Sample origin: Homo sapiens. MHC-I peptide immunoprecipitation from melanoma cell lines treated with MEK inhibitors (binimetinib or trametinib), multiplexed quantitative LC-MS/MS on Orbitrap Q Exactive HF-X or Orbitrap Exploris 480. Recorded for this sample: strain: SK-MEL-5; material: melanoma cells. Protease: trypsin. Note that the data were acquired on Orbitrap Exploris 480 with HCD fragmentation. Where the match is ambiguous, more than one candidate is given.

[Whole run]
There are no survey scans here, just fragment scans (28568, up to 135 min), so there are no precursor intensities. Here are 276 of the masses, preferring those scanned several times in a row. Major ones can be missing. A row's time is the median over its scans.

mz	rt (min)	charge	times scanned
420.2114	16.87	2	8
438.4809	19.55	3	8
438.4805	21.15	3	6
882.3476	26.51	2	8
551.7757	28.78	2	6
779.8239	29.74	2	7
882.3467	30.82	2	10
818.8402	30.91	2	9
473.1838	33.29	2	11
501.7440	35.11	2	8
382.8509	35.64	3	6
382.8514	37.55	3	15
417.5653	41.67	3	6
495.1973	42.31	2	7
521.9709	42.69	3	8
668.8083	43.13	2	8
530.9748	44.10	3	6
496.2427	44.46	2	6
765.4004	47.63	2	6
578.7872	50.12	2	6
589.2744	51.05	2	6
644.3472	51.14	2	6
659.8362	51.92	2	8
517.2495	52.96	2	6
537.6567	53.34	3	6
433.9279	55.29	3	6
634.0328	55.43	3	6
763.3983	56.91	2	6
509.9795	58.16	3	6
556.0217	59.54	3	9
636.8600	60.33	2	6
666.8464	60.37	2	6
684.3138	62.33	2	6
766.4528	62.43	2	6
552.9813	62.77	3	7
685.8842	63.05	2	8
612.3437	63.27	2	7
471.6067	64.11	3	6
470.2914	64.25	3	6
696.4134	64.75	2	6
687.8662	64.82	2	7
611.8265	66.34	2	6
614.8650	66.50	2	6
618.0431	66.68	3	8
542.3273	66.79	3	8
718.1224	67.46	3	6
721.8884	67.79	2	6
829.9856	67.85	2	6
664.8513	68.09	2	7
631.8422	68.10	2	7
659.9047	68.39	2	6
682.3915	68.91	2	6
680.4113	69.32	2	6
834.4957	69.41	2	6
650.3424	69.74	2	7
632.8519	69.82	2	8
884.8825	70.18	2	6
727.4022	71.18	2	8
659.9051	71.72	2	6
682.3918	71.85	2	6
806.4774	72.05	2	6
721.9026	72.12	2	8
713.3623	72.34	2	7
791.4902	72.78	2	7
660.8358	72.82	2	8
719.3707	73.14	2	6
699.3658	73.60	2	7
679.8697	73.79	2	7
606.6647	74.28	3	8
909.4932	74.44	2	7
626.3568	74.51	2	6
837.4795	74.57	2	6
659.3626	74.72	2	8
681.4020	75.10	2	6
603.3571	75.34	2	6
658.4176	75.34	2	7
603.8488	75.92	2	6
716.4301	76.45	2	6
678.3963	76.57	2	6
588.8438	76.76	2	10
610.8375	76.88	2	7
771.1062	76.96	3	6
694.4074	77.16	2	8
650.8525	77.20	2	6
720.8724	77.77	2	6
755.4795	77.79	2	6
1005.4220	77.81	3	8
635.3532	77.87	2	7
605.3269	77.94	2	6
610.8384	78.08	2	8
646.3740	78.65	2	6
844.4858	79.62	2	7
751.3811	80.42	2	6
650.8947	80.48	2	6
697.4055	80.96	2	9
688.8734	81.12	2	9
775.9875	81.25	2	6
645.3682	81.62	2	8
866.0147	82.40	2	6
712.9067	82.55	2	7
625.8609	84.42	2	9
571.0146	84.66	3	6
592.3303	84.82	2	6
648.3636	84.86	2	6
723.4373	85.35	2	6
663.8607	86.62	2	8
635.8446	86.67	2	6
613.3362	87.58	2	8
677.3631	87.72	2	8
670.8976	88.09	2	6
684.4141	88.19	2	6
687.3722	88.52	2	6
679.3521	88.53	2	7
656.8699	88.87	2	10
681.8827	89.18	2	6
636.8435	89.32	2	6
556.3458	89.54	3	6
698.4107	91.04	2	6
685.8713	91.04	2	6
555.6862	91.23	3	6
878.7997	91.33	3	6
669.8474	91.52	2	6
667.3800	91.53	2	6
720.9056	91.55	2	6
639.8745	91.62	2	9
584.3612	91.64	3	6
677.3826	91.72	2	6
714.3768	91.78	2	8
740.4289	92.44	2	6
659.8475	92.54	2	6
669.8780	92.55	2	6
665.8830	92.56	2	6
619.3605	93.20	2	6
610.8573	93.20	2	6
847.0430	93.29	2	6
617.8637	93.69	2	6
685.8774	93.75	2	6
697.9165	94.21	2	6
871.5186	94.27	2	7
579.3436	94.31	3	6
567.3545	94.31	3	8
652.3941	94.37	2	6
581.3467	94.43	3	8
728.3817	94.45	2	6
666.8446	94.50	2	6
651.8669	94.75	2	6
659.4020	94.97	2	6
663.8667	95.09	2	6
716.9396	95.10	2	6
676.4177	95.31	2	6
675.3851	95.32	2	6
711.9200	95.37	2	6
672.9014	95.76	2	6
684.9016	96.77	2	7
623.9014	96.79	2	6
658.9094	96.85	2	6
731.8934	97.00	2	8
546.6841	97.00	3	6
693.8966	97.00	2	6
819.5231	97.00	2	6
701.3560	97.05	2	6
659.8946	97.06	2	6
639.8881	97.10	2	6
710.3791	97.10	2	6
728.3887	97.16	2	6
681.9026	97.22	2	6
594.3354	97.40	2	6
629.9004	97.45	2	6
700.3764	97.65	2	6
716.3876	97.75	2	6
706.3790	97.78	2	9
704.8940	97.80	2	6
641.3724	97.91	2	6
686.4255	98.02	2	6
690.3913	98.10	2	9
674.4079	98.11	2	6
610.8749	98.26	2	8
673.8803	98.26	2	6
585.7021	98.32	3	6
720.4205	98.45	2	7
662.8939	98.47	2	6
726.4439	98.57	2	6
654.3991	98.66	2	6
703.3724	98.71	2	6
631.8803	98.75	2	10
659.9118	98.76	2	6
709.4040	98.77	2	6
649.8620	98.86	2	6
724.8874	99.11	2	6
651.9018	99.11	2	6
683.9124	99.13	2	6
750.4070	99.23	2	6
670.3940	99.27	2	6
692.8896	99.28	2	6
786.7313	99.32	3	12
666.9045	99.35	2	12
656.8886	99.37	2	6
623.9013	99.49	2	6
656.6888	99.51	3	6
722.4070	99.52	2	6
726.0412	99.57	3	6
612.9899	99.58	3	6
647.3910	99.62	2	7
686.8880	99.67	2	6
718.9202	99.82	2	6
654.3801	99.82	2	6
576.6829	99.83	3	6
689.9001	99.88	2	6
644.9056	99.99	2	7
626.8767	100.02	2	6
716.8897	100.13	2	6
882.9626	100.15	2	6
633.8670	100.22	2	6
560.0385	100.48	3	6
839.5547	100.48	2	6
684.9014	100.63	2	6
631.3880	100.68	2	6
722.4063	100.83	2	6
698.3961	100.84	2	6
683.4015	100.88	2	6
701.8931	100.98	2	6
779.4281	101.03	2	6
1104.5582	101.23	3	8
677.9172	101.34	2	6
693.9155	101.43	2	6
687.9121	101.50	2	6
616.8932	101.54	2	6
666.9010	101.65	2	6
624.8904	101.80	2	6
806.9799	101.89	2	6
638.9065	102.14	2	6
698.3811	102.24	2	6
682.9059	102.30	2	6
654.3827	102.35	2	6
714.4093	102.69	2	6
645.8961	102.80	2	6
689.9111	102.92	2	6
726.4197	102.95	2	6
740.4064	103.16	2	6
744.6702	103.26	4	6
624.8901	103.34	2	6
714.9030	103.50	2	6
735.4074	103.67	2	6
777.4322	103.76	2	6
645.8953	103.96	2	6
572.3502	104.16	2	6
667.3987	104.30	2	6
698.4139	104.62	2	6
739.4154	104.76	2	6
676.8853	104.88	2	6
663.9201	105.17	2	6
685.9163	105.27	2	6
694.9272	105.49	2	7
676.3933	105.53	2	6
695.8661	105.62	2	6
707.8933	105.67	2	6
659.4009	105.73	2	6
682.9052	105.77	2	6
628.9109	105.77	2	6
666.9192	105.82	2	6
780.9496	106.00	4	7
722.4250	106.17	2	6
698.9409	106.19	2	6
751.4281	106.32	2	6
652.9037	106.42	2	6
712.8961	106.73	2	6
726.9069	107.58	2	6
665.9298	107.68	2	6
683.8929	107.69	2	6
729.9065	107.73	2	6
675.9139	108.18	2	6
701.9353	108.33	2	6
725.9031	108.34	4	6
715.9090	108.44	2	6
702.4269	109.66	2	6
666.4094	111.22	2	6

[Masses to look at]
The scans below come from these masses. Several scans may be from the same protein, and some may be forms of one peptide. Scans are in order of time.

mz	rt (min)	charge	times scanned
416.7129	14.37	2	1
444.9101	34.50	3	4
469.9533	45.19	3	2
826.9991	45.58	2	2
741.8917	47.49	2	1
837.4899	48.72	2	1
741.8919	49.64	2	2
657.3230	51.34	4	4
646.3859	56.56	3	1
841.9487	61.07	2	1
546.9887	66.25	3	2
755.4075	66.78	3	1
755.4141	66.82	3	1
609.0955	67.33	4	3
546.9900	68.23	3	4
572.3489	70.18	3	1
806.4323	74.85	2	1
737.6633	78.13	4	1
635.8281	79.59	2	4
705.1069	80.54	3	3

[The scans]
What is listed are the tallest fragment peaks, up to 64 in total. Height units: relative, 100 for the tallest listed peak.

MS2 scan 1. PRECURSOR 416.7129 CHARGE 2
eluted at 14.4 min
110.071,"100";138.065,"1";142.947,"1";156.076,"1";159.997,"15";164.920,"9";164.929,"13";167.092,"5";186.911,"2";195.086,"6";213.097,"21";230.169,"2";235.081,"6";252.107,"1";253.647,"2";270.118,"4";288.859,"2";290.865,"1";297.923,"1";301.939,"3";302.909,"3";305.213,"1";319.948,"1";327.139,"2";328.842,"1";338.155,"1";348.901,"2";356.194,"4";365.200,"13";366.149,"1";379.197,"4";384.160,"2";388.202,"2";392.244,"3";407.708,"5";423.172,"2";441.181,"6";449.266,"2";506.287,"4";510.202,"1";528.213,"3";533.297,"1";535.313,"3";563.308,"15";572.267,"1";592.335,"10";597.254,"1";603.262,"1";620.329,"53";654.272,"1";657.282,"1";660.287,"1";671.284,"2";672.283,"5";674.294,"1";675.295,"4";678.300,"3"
Candidate peptides: {"[+304.2071]-SGGGGHG": "90%"}
Peak identities: 110.071: imm. H, 195.086: y_2-H2O, 213.097: y_2, 252.107: y_3-H2O, 270.118: y_3, 305.213: tag ion, 327.139: y_4, 379.197: b_6^2, 384.160: y_5, 392.244: b_1, 407.708: parent-H2O^2, 441.181: y_6, 449.266: b_2, 506.287: b_3, 535.313: a_4, 563.308: b_4, 592.335: a_5, 620.329: b_5

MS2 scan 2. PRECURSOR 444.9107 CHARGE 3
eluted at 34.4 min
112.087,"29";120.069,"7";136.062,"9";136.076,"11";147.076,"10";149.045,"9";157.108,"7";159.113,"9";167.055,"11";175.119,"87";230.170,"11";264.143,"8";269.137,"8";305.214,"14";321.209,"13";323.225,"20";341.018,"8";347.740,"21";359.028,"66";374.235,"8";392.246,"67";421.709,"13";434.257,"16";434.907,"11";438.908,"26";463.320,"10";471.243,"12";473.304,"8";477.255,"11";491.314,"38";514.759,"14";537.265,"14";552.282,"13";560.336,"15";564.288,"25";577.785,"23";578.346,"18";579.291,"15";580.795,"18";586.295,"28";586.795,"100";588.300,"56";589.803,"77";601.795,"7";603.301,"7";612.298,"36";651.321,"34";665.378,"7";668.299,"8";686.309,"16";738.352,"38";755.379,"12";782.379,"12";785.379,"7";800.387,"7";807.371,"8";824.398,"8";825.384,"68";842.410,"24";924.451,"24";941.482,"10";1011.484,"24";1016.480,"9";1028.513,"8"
Candidate peptides: {"[+304.2071]-SVSSSSYRR": "99%"}
Peak identities: 112.087: imm. R-NH3, 136.076: imm. Y, 157.108: y_1-H2O, 175.119: y_1, 305.214: tag ion, 392.246: b_1, 421.709: y_7^2, 438.908: parent-H2O^3, 463.320: a_2, 471.243: y_8^2, 473.304: b_2-H2O, 477.255: y_3-NH3, 491.314: b_2, 560.336: b_3-H2O, 564.288: y_4-NH3, 578.346: b_3, 651.321: y_5-NH3, 665.378: b_4, 738.352: y_6-NH3, 755.379: y_6, 824.398: y_7-H2O, 825.384: y_7-NH3, 842.410: y_7, 924.451: y_8-NH3, 941.482: y_8

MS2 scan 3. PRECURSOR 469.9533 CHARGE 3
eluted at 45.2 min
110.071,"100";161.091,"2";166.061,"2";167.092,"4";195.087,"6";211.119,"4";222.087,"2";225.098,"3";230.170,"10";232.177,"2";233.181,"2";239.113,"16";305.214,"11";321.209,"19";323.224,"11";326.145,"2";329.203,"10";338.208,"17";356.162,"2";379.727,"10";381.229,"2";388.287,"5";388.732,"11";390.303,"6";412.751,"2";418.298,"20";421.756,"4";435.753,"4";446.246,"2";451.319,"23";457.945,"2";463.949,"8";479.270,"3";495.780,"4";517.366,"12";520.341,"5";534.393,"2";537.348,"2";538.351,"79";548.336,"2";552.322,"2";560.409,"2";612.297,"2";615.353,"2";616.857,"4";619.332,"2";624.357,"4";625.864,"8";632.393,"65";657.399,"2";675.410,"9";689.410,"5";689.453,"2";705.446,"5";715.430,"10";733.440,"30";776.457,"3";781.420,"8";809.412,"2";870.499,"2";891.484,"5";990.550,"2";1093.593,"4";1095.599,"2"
Candidate peptides: {"[+304.2071]-LVDTHSK[+304.2071]": "99%"}
Peak identities: 110.071: imm. H, 211.119: internal-TH-CO, 225.098: internal-HS, 239.113: internal-TH, 305.214: tag ion, 326.145: internal-THS, 329.203: y_3-H2O^2, 338.208: y_3^2, 379.727: y_4-H2O^2, 388.732: y_4^2, 390.303: a_1, 418.298: b_1, 435.753: b_5^2, 446.246: y_5^2, 451.319: y_1, 463.949: parent-H2O^3, 479.270: b_6^2, 495.780: y_6^2, 517.366: b_2, 520.341: y_2-H2O, 538.351: y_2, 632.393: b_3, 657.399: y_3-H2O, 675.410: y_3, 705.446: a_4, 715.430: b_4-H2O, 733.440: b_4, 776.457: y_4, 870.499: b_5, 891.484: y_5, 990.550: y_6

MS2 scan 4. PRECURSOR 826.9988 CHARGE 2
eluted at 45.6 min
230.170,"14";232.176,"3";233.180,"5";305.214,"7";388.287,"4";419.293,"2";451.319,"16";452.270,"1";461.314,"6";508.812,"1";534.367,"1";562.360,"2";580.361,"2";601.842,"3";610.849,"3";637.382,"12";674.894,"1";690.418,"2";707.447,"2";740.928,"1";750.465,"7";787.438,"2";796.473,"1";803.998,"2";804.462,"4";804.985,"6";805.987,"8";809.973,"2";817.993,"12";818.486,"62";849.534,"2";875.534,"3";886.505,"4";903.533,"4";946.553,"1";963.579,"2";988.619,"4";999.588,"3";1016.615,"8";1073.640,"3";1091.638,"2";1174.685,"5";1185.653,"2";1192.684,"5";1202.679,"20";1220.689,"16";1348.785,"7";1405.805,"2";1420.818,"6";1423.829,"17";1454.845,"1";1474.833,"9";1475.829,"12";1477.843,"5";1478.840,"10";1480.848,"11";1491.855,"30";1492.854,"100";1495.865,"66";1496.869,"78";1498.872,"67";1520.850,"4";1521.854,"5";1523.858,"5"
Candidate peptides: {"[+304.2071]-RTQNVLGEK[+304.2071]": "99%"}
Peak identities: 305.214: tag ion, 451.319: y_1, 452.270: b_5^2, 461.314: b_1, 508.812: b_6^2, 534.367: a_2, 562.360: b_2, 580.361: y_2, 601.842: b_8^2, 637.382: y_3, 690.418: b_3, 750.465: y_4, 787.438: b_4-NH3, 804.462: b_4, 817.993: parent-H2O^2, 818.486: parent-NH3^2, 849.534: y_5, 875.534: a_5, 886.505: b_5-NH3, 903.533: b_5, 946.553: y_6-NH3, 963.579: y_6, 988.619: a_6, 999.588: b_6-NH3, 1016.615: b_6, 1073.640: b_7, 1091.638: y_7, 1174.685: a_8, 1185.653: b_8-NH3, 1192.684: y_8, 1202.679: b_8

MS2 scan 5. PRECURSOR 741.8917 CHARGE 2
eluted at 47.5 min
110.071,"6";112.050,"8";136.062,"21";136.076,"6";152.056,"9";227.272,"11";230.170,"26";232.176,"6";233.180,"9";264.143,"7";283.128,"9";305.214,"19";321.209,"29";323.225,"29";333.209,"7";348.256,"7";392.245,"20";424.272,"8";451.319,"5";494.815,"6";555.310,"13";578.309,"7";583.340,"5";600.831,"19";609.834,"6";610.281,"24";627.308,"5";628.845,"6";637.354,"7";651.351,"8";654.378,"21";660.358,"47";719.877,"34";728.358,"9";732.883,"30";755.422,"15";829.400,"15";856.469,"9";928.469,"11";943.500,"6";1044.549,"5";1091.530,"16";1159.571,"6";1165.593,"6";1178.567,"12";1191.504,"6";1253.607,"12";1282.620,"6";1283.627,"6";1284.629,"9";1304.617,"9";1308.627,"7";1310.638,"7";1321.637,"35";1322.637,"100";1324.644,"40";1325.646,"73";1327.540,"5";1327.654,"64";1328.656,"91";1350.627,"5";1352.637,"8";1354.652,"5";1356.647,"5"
Candidate peptides: {"[+304.2071]-SYVTTSTRTY": "99%"}
Peak identities: 136.076: imm. Y, 283.128: y_2, 305.214: tag ion, 392.245: b_1, 555.310: b_2, 600.831: b_8^2, 610.281: y_5-NH3, 627.308: y_5, 651.351: b_9^2, 654.378: b_3, 728.358: y_6, 732.883: parent-H2O^2, 755.422: b_4, 829.400: y_7, 856.469: b_5, 928.469: y_8, 943.500: b_6, 1044.549: b_7, 1091.530: y_9

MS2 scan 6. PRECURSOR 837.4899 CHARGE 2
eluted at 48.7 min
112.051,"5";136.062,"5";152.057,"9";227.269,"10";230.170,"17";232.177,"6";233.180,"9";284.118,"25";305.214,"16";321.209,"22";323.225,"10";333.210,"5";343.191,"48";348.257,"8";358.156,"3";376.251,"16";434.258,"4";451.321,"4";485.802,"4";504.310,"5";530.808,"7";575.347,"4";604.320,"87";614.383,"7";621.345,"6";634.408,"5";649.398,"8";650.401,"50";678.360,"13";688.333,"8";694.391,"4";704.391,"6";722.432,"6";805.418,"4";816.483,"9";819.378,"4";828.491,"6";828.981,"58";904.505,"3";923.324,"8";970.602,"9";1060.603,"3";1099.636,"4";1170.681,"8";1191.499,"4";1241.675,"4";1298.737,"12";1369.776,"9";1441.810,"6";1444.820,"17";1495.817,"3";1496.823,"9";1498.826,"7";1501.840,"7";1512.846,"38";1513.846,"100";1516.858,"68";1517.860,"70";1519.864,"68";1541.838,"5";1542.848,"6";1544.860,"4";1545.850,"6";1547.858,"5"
Candidate peptides: {"[+304.2071]-AQAESLRYK[+304.2071]": "80%"}
Peak identities: 305.214: tag ion, 348.257: a_1, 376.251: b_1, 451.321: y_1, 485.802: y_5^2, 504.310: b_2, 530.808: b_7^2, 575.347: b_3, 614.383: y_2, 704.391: b_4, 828.491: parent-H2O^2, 828.981: parent-NH3^2, 904.505: b_6, 970.602: y_5, 1060.603: b_7, 1099.636: y_6, 1170.681: y_7, 1298.737: y_8

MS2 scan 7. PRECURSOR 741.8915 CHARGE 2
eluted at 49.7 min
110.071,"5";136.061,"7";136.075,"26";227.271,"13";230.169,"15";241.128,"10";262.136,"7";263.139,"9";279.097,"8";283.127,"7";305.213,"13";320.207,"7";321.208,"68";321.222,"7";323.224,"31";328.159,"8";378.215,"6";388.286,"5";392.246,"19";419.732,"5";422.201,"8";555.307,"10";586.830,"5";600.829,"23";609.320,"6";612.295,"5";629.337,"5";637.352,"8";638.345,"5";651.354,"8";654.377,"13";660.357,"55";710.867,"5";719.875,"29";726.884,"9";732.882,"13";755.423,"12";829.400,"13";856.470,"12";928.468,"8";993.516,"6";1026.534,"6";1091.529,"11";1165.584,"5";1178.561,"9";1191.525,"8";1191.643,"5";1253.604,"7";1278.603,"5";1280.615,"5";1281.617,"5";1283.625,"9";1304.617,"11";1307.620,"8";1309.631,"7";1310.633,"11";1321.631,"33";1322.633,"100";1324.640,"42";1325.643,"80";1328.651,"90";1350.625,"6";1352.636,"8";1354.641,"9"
The same precursor as scan 5, but 2 min later. The peaks in common include that scan's b_4, b_5, b_8^2, b_9^2, y_2, y_7, y_8 and y_9.
Candidate peptides: {"[+304.2071]-SYVTTSTRTY": "99%"}
Peak identities: 136.075: imm. Y, 283.127: y_2, 305.213: tag ion, 392.246: b_1, 422.201: y_3-NH3, 555.307: b_2, 600.829: b_8^2, 651.354: b_9^2, 654.377: b_3, 732.882: parent-H2O^2, 755.423: b_4, 829.400: y_7, 856.470: b_5, 928.468: y_8, 1026.534: b_7-H2O, 1091.529: y_9

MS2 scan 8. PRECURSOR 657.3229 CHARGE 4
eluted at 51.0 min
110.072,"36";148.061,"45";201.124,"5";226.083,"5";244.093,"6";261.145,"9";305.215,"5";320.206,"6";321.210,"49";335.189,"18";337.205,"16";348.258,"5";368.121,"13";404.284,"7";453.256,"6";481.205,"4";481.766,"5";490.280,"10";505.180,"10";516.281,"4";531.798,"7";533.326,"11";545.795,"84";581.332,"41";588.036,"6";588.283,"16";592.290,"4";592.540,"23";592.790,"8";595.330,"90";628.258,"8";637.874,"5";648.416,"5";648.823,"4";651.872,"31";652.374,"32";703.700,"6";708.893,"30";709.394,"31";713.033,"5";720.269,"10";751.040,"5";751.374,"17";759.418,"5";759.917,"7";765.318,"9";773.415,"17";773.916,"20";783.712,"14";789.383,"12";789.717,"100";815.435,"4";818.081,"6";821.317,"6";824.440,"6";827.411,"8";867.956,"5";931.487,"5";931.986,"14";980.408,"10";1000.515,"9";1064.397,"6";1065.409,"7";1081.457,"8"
Candidate peptides: {"[+304.2071]-VETRDGQVINETSQHHDDLE": "99%"}
Peak identities: 110.072: imm. H, 148.061: y_1, 226.083: internal-NE-H2O, 244.093: internal-NE, 261.145: y_2, 305.215: tag ion, 368.121: internal-HDD, 404.284: b_1, 453.256: b_5^2, 481.205: internal-HDDL, 481.766: b_6^2, 505.180: internal-HHDD, 533.326: b_2, 545.795: b_7^2, 595.330: b_8^2, 628.258: y_5, 651.872: b_9^2, 652.374: b_9^2 isotope, 708.893: b_10^2, 709.394: b_10^2 isotope, 751.040: b_17^3, 765.318: y_6, 773.415: b_11^2, 773.916: b_11^2 isotope, 789.383: b_18^3, 931.487: b_14^2, 980.408: y_8, 1081.457: y_9

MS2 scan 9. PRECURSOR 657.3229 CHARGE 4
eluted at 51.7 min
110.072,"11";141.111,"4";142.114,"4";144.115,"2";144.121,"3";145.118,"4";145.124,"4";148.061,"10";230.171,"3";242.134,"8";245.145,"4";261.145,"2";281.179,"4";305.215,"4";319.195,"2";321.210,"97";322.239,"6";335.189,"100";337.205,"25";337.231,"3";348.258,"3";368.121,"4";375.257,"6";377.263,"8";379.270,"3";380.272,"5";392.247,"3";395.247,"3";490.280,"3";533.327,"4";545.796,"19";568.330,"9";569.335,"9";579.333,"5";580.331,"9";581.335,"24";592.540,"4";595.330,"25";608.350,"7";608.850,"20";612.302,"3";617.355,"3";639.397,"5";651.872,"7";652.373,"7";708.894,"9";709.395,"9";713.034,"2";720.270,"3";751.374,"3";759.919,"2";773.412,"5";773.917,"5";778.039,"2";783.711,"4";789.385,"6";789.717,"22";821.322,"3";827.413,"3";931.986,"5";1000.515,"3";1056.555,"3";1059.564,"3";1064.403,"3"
Same precursor as scan 8. Shared peaks include scan 8's b_7^2, b_8^2, b_9^2, b_10^2, b_11^2, b_18^3, y_1 and y_2.
Candidate peptides: {"[+304.2071]-VETRDGQVINETSQHHDDLE": "90%"}
Peak identities: 110.072: imm. H, 148.061: y_1, 261.145: y_2, 305.215: tag ion, 533.327: b_2, 545.796: b_7^2, 595.330: b_8^2, 651.872: b_9^2, 652.373: b_9^2 isotope, 708.894: b_10^2, 709.395: b_10^2 isotope, 773.412: b_11^2, 773.917: b_11^2 isotope, 789.385: b_18^3

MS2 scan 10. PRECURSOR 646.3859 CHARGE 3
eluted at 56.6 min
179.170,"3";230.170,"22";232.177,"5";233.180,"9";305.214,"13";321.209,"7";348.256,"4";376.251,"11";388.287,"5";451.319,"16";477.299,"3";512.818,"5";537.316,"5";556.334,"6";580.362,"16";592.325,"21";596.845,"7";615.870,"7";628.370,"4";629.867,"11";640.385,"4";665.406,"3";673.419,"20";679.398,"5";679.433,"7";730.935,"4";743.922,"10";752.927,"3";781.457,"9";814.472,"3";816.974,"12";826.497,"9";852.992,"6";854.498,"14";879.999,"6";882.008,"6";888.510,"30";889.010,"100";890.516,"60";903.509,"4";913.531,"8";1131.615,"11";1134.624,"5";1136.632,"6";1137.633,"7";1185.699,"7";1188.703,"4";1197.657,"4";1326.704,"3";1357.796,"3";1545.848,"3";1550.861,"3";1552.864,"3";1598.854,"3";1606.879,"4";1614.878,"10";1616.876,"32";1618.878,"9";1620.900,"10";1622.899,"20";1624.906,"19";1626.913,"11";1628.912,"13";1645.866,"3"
Candidate peptides: {"[+304.2071]-ATDK[+304.2071]SFVEK[+304.2071]": "99%"}
Peak identities: 305.214: tag ion, 348.256: a_1, 376.251: b_1, 451.319: y_1, 477.299: b_2, 512.818: b_4^2, 556.334: b_5^2, 580.362: y_2, 592.325: b_3, 629.867: b_6^2, 640.385: parent-H2O^3, 673.419: y_6^2, 679.398: b_7^2, 679.433: y_3, 730.935: y_7^2, 743.922: b_8^2, 781.457: y_8^2, 826.497: y_4, 913.531: y_5, 1357.796: b_7

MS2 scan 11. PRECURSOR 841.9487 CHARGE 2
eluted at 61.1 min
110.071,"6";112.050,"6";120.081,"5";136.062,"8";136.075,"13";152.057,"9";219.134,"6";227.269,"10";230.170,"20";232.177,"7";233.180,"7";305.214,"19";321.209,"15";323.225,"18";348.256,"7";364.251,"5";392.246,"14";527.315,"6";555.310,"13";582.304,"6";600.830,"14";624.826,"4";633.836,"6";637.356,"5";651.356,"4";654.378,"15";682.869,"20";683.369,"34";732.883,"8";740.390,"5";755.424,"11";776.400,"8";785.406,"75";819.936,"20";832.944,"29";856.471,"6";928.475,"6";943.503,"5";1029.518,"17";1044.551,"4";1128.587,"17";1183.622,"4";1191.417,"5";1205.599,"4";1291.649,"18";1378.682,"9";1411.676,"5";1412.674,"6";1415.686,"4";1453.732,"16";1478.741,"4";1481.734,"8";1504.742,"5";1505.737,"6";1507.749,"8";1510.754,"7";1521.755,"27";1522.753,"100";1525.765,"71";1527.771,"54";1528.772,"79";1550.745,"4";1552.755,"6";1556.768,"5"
Relative to scan 5, this peptide measures about 200.11 Da heavier. Recurring here: that scan's b_2, b_3, b_4, b_5, b_6, b_7, b_8^2 and b_9^2. Shifted by that mass: that scan's y_6 to 928.475 (y_8 here), y_7 to 1029.518 (y_9 here), y_8 to 1128.587 (y_10 here), y_9 to 1291.649 (y_11 here).
Candidate peptides: {"[+304.2071]-SYVTTSTRTYSL": "99%"}
Peak identities: 136.075: imm. Y, 219.134: y_2, 305.214: tag ion, 364.251: a_1, 392.246: b_1, 527.315: a_2, 555.310: b_2, 600.830: b_8^2, 651.356: b_9^2, 654.378: b_3, 732.883: b_10^2, 740.390: y_6, 755.424: b_4, 776.400: b_11^2, 832.944: parent-H2O^2, 856.471: b_5, 928.475: y_8, 943.503: b_6, 1029.518: y_9, 1044.551: b_7, 1128.587: y_10, 1183.622: b_8-NH3, 1291.649: y_11

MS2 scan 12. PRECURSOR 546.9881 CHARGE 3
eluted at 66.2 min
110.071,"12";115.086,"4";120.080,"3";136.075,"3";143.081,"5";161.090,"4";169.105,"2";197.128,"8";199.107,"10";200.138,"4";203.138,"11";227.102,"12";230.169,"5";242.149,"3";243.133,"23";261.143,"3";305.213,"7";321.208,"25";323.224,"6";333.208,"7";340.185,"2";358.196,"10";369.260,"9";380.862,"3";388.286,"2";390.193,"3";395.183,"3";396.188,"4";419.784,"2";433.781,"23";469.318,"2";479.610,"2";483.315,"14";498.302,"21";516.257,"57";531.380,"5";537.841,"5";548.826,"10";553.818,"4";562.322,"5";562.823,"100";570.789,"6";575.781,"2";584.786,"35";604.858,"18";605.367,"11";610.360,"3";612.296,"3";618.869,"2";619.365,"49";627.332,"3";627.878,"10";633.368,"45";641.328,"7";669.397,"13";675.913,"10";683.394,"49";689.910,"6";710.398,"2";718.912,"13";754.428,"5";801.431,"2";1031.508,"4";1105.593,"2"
Candidate peptides: {"[+304.2071]-K[+304.2071]EEELQAAL": "99%"}
Peak identities: 203.138: y_2, 305.213: tag ion, 369.260: b_1^2, 433.781: b_2^2, 498.302: b_3^2, 553.818: b_4-H2O^2, 562.823: b_4^2, 610.360: b_5-H2O^2, 619.365: b_5^2, 627.332: y_6-NH3, 683.394: b_6^2, 710.398: b_7-NH3^2, 718.912: b_7^2, 754.428: b_8^2

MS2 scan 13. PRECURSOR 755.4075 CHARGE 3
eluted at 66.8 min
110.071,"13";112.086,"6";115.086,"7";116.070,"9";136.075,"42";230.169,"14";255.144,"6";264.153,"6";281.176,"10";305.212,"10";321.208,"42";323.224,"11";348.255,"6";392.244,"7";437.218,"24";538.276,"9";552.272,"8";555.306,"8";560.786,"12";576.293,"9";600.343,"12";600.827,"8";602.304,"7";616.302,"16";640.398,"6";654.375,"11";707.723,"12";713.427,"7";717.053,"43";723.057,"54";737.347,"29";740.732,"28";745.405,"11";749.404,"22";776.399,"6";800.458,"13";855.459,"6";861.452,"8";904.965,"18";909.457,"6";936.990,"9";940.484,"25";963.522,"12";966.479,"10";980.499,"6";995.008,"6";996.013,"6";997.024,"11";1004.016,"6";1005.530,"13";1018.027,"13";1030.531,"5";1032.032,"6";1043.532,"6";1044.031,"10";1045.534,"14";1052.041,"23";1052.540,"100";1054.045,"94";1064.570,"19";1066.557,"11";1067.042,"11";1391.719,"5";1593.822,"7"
Against scan 11, the neutral mass is about 581.32 Da heavier. Shared peaks include scan 11's b_1, b_2, b_3, b_8^2 and b_11^2. Moved by the same mass: that scan's y_2 to 800.458 (y_8 here).
Candidate peptides: {"[+304.2071]-SYVTTSTRTYSLGSALRP": "90%"}
Peak identities: 112.086: imm. R-NH3, 116.070: y_1, 136.075: imm. Y, 255.144: y_2-NH3, 305.212: tag ion, 392.244: b_1, 555.306: b_2, 600.343: y_6, 600.827: b_8^2, 654.375: b_3, 713.427: y_7, 749.404: parent-H2O^3, 776.399: b_11^2, 800.458: y_8, 855.459: y_16^2, 861.452: b_13^2, 904.965: b_14^2, 936.990: y_17^2, 940.484: b_15^2, 963.522: y_9, 997.024: b_16^2, 1064.570: y_10, 1066.557: b_17-NH3^2, 1391.719: y_13-NH3, 1593.822: y_15-NH3

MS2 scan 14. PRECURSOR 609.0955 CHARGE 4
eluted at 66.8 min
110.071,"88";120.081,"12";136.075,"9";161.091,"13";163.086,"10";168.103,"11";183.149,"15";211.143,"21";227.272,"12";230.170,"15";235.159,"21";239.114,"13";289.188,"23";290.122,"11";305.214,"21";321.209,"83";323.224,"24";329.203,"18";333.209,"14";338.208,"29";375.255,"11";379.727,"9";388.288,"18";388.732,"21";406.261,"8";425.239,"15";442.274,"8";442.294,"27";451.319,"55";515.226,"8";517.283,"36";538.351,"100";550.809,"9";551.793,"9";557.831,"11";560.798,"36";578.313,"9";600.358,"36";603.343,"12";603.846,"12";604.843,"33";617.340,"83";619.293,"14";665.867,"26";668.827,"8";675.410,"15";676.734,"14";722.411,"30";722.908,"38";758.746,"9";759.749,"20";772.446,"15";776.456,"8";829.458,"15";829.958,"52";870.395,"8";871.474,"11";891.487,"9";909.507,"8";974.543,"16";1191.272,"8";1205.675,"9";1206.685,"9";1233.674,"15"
Compared with scan 3, the neutral mass is about 1025.51 Da heavier. Shared peaks include that scan's y_1, y_2, y_3, y_3^2, y_4, y_4^2 and y_5.
Candidate peptides: {"[+304.2071]-RETNLDSLPLVDTHSK[+304.2071]": "99%"}
Peak identities: 110.071: imm. H, 183.149: internal-LP-CO, 211.143: internal-LP, 239.114: internal-TH, 305.214: tag ion, 329.203: y_3-H2O^2, 338.208: y_3^2, 379.727: y_4-H2O^2, 388.732: y_4^2, 425.239: internal-PLVD, 451.319: y_1, 517.283: b_6^2, 538.351: y_2, 551.793: b_7-H2O^2, 560.798: b_7^2, 604.843: parent-NH3^4, 617.340: b_8^2, 665.867: b_9^2, 675.410: y_3, 722.411: b_10^2, 722.908: b_10^2 isotope, 776.456: y_4, 829.458: b_12^2, 871.474: b_13-NH3^2, 891.487: y_5, 1205.675: a_8, 1206.685: a_8 isotope, 1233.674: b_8

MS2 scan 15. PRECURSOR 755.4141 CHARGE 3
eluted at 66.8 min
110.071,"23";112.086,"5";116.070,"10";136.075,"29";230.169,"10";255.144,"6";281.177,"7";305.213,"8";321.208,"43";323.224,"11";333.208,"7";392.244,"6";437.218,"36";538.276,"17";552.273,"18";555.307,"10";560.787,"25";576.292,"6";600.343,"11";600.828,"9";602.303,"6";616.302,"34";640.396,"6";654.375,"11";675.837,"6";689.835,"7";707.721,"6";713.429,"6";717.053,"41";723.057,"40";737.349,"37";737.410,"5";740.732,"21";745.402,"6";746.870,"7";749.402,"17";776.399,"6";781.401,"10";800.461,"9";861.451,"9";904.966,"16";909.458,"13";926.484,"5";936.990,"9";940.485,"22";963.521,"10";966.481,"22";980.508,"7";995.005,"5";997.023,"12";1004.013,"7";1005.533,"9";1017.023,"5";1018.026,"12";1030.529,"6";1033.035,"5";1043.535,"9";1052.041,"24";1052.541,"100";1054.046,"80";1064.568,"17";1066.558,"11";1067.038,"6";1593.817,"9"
Same precursor as scan 13 and at about the same time. Recurring here: scan 13's b_16^2, y_1, y_6, y_7, y_8, y_9, y_10 and y_17^2.
Candidate peptides: {"[+304.2071]-SYVTTSTRTYSLGSALRP": "99%"}
Peak identities: 112.086: imm. R-NH3, 116.070: y_1, 136.075: imm. Y, 255.144: y_2-NH3, 305.213: tag ion, 392.244: b_1, 555.307: b_2, 600.343: y_6, 600.828: b_8^2, 654.375: b_3, 713.429: y_7, 737.410: b_4-H2O, 749.402: parent-H2O^3, 776.399: b_11^2, 800.461: y_8, 861.451: b_13^2, 904.966: b_14^2, 936.990: y_17^2, 940.485: b_15^2, 963.521: y_9, 997.023: b_16^2, 1064.568: y_10, 1066.558: b_17-NH3^2, 1593.817: y_15-NH3

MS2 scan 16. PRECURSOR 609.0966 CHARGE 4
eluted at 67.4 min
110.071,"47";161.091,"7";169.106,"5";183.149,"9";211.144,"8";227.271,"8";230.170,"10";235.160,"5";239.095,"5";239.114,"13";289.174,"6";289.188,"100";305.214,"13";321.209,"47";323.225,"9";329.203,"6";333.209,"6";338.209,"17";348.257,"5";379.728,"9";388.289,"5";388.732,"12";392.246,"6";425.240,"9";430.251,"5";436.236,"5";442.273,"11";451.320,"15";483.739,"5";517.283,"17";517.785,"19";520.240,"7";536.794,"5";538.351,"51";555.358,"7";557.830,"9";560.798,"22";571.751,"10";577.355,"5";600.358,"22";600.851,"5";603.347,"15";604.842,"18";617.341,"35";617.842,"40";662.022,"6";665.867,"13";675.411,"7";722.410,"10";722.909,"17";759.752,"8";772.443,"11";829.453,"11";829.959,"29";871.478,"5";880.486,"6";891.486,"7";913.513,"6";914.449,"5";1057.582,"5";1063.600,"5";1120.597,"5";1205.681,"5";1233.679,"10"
Same precursor as scan 14. The peaks in common include that scan's b_10^2, b_12^2, y_1, y_2, y_3, y_3^2, y_4^2 and y_5.
Candidate peptides: {"[+304.2071]-RETNLDSLPLVDTHSK[+304.2071]": "99%"}
Peak identities: 110.071: imm. H, 305.214: tag ion, 329.203: y_3-H2O^2, 338.209: y_3^2, 379.728: y_4-H2O^2, 388.732: y_4^2, 425.240: internal-PLVD, 451.320: y_1, 517.283: b_6^2, 517.785: b_6^2 isotope, 538.351: y_2, 560.798: b_7^2, 600.851: y_8^2, 604.842: parent-NH3^4, 617.341: b_8^2, 617.842: b_8^2 isotope, 665.867: b_9^2, 675.411: y_3, 722.410: b_10^2, 722.909: b_10^2 isotope, 829.453: b_12^2, 891.486: y_5, 1120.597: b_7, 1205.681: a_8, 1233.679: b_8

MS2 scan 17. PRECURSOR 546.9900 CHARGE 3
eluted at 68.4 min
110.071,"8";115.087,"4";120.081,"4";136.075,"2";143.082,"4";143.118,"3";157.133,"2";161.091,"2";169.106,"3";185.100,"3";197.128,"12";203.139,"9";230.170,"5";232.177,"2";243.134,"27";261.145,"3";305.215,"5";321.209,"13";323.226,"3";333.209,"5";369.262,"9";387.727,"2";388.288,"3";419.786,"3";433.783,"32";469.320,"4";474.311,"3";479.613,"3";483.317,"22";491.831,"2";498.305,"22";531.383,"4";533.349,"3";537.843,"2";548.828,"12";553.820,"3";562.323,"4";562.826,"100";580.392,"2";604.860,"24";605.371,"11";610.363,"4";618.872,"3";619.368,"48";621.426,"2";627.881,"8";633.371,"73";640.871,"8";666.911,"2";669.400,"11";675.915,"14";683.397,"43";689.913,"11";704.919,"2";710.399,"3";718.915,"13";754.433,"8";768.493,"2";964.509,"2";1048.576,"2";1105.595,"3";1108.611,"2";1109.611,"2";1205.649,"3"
The same precursor as scan 12, but 2 min later. The peaks in common include that scan's b_2^2, b_3^2, b_4^2, b_5^2, b_6^2, b_7^2, b_8^2 and y_2.
Candidate peptides: {"[+304.2071]-K[+304.2071]EEELQAAL": "99%"}
Peak identities: 115.087: internal-AA-CO, 143.082: internal-AA, 203.139: y_2, 243.134: internal-EL, 305.215: tag ion, 369.262: b_1^2, 433.783: b_2^2, 498.305: b_3^2, 553.820: b_4-H2O^2, 562.826: b_4^2, 610.363: b_5-H2O^2, 619.368: b_5^2, 683.397: b_6^2, 710.399: b_7-NH3^2, 718.915: b_7^2, 754.433: b_8^2

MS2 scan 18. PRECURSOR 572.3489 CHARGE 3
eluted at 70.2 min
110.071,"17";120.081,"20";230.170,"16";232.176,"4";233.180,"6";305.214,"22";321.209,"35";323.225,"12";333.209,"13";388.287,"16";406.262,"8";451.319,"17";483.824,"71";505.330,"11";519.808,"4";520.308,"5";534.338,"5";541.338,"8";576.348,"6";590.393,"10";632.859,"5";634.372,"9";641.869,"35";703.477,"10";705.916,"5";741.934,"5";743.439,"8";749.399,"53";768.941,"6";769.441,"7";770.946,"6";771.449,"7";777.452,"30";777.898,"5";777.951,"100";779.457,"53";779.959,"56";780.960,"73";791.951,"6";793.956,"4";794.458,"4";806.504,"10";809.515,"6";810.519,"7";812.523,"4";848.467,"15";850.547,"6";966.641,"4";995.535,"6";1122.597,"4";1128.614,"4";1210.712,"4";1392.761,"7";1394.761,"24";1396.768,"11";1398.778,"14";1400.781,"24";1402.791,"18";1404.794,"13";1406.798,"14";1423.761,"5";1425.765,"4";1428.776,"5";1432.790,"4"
Candidate peptides: {"[+304.2071]-TVEDVFLRK[+304.2071]": "99%"}
Peak identities: 120.081: imm. F, 305.214: tag ion, 406.262: b_1, 451.319: y_1, 483.824: y_5^2, 505.330: b_2, 541.338: y_6^2, 590.393: y_2-NH3, 632.859: b_8^2, 634.372: b_3, 703.477: y_3-NH3, 749.399: b_4, 848.467: b_5, 850.547: y_4-NH3, 966.641: y_5, 995.535: b_6, 1210.712: y_7

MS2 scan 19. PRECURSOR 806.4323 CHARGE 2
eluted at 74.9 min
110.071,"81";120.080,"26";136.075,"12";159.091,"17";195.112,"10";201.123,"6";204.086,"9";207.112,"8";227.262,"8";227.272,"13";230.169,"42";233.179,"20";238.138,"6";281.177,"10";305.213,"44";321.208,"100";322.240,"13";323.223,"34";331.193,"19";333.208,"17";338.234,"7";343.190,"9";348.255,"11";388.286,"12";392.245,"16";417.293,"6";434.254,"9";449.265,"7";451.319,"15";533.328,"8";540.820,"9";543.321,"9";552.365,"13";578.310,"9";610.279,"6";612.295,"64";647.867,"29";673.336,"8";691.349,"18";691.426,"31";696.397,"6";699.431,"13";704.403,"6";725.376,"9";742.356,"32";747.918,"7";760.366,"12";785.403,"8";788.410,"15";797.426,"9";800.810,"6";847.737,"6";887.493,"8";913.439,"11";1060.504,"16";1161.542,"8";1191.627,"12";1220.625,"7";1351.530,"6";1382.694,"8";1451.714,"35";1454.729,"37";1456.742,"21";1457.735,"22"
Candidate peptides: {"[+304.2071]-SGFEGMFTK[+304.2071]": "90%"}
Peak identities: 120.080: imm. F, 305.213: tag ion, 392.245: b_1, 449.265: b_2, 451.319: y_1, 552.365: y_2, 699.431: y_3, 725.376: b_4, 797.426: parent-H2O^2, 887.493: y_5, 913.439: b_6, 1060.504: b_7, 1161.542: b_8, 1220.625: y_8

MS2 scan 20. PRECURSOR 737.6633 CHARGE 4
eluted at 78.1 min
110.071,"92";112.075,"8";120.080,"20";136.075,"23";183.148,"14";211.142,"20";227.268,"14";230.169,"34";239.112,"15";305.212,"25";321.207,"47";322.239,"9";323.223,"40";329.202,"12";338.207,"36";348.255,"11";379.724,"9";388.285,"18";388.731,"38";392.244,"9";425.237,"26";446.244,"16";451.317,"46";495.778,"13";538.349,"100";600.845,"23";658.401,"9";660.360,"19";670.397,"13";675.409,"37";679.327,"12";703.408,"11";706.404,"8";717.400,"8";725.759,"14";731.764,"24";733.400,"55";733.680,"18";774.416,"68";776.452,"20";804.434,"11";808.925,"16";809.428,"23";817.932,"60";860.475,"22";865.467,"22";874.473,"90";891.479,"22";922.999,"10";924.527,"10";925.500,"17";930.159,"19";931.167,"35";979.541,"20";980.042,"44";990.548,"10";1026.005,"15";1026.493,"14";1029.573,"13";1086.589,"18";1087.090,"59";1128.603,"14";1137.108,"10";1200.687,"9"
Against scan 16, this peptide measures about 514.27 Da heavier. The peaks in common include scan 16's y_1, y_2, y_3, y_3^2, y_4^2, y_5 and y_8^2. Moved by the same mass, divided by the ion's charge: that scan's b_6^2 to 774.416 (b_11^2 here), b_7^2 to 817.932 (b_12^2 here), b_8^2 to 874.473 (b_13^2 here), b_9^2 to 922.999 (b_14^2 here), b_10^2 to 979.541 (b_15^2 here).
Candidate peptides: {"[+304.2071]-SSLNLRETNLDSLPLVDTHSK[+304.2071]": "99%"}
Peak identities: 110.071: imm. H, 183.148: internal-LP-CO, 211.142: internal-LP, 239.112: internal-TH, 305.212: tag ion, 329.202: y_3-H2O^2, 338.207: y_3^2, 379.724: y_4-H2O^2, 388.731: y_4^2, 392.244: b_1, 425.237: internal-PLVD, 446.244: y_5^2, 451.317: y_1, 495.778: y_6^2, 538.349: y_2, 600.845: y_8^2, 660.360: b_9^2, 675.409: y_3, 706.404: b_4, 733.400: parent-NH3^4, 774.416: b_11^2, 776.452: y_4, 808.925: b_12-H2O^2, 809.428: b_12-H2O^2 isotope, 817.932: b_12^2, 865.467: b_13-H2O^2, 874.473: b_13^2, 891.479: y_5, 922.999: b_14^2, 979.541: b_15^2, 980.042: b_15^2 isotope, 990.548: y_6, 1086.589: b_17^2, 1128.603: b_18-NH3^2, 1137.108: b_18^2, 1200.687: y_8

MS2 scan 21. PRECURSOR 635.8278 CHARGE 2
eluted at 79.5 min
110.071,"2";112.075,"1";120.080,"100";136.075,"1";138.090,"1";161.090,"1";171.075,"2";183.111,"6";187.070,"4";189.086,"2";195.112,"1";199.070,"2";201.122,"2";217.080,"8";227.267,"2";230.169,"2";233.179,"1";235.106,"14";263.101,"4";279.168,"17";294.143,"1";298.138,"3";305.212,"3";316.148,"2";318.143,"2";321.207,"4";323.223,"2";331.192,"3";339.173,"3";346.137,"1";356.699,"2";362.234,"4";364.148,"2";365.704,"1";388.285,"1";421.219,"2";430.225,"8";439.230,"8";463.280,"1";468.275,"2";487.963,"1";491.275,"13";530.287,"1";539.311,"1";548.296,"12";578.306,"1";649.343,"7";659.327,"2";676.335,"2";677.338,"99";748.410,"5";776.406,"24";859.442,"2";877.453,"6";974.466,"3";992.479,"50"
Candidate peptides: {"[+304.2071]-GADSLEDFL": "98%"}
Peak identities: 120.080: imm. F, 183.111: internal-SL-H2O, 187.070: internal-AD, 201.122: internal-SL, 235.106: internal-DF-CO, 263.101: internal-DF, 279.168: y_2, 298.138: internal-DSL-H2O, 305.212: tag ion, 316.148: internal-DSL, 362.234: b_1, 530.287: b_3-H2O, 548.296: b_3, 748.410: b_5, 859.442: b_6-H2O, 877.453: b_6, 974.466: b_7-H2O, 992.479: b_7

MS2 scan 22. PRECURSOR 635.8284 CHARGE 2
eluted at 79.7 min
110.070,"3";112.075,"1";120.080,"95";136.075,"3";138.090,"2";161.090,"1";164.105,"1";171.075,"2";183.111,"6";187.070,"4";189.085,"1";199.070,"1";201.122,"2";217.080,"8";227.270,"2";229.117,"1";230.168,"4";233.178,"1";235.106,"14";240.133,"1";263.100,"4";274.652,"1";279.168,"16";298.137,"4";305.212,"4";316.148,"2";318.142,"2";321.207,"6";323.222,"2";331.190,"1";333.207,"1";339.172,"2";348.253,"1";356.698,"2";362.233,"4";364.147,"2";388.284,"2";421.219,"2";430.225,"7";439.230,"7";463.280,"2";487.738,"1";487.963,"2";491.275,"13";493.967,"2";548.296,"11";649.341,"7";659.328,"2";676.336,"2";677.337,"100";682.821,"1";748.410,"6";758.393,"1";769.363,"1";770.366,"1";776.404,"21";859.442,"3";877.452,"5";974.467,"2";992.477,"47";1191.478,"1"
The same precursor as scan 21 and at about the same time. Shared peaks include scan 21's b_1, b_3, b_5, b_6, b_7 and y_2.
Candidate peptides: {"[+304.2071]-GADSLEDFL": "98%"}
Peak identities: 120.080: imm. F, 183.111: internal-SL-H2O, 187.070: internal-AD, 201.122: internal-SL, 235.106: internal-DF-CO, 263.100: internal-DF, 279.168: y_2, 298.137: internal-DSL-H2O, 305.212: tag ion, 316.148: internal-DSL, 362.233: b_1, 548.296: b_3, 748.410: b_5, 859.442: b_6-H2O, 877.452: b_6, 974.467: b_7-H2O, 992.477: b_7

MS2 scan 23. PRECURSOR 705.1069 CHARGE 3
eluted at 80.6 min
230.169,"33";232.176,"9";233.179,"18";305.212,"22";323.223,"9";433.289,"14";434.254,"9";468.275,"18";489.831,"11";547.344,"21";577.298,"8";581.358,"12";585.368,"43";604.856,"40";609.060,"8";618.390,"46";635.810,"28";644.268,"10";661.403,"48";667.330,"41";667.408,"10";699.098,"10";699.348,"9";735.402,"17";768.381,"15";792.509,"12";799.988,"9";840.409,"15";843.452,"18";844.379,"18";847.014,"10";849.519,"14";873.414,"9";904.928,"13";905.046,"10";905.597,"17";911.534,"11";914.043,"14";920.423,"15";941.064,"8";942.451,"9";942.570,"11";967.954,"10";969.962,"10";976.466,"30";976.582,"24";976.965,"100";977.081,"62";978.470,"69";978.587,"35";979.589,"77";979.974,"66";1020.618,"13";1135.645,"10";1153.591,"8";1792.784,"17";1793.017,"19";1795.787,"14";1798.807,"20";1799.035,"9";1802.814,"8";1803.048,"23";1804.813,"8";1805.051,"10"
Candidate peptides: {"[+304.2071]-K[+304.2071]QEVDILDLK[+304.2071]": "90%"}
Peak identities: 305.212: tag ion, 433.289: b_2^2, 547.344: b_4^2, 604.856: b_5^2, 661.403: b_6^2, 699.098: parent-H2O^3, 792.509: y_4, 905.597: y_5, 1020.618: y_6

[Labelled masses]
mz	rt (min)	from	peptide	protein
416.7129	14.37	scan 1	[+304.2071]-SGGGGHG	DDX3X (or a close relative)
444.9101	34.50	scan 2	[+304.2071]-SVSSSSYRR	VIM
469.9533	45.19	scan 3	[+304.2071]-LVDTHSK[+304.2071]	VIM
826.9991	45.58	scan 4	[+304.2071]-RTQNVLGEK[+304.2071]	RPS3
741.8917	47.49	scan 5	[+304.2071]-SYVTTSTRTY	VIM
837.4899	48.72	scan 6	[+304.2071]-AQAESLRYK[+304.2071] (uncertain)	RPS3, if the peptide is right
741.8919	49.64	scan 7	[+304.2071]-SYVTTSTRTY	VIM
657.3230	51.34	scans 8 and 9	[+304.2071]-VETRDGQVINETSQHHDDLE	VIM
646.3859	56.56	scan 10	[+304.2071]-ATDK[+304.2071]SFVEK[+304.2071]	MYH11 (or a close relative)
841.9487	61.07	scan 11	[+304.2071]-SYVTTSTRTYSL	VIM
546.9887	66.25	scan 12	[+304.2071]-K[+304.2071]EEELQAAL	MYH11 (or a close relative)
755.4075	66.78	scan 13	[+304.2071]-SYVTTSTRTYSLGSALRP	VIM
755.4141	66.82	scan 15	[+304.2071]-SYVTTSTRTYSLGSALRP	VIM
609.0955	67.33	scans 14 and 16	[+304.2071]-RETNLDSLPLVDTHSK[+304.2071]	VIM
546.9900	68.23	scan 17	[+304.2071]-K[+304.2071]EEELQAAL	MYH11 (or a close relative)
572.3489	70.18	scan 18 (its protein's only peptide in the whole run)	[+304.2071]-TVEDVFLRK[+304.2071]	MRPS24 (rests on one peptide)
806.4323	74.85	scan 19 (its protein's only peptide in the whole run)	[+304.2071]-SGFEGMFTK[+304.2071]	RANBP2 (rests on one peptide)
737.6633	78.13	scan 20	[+304.2071]-SSLNLRETNLDSLPLVDTHSK[+304.2071]	VIM
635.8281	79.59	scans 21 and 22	[+304.2071]-GADSLEDFL	DDX3X (or a close relative)
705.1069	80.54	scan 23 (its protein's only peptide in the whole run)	[+304.2071]-K[+304.2071]QEVDILDLK[+304.2071]	KIF15 (rests on one peptide)

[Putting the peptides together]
- Scans 1, 21 and 22: 2 peptides of ATP-dependent RNA helicase DDX3X (DDX3X, O00571). These scans cover residues 453-461 and 623-629 of its 662 residues. Each could also come from a close relative.
- Scans 2, 3, 5, 7, 8, 9, 11, 13, 14, 15, 16 and 20: 8 peptides of Vimentin (VIM, P08670). These scans cover residues 5-13, 29-46, 419-439 and 447-466 of its 466 residues.
- Scans 10, 12 and 17: 2 peptides of Myosin-11 (MYH11, P35749). These scans cover residues 544-552 and 1088-1096 of its 1972 residues. Each could also come from a close relative.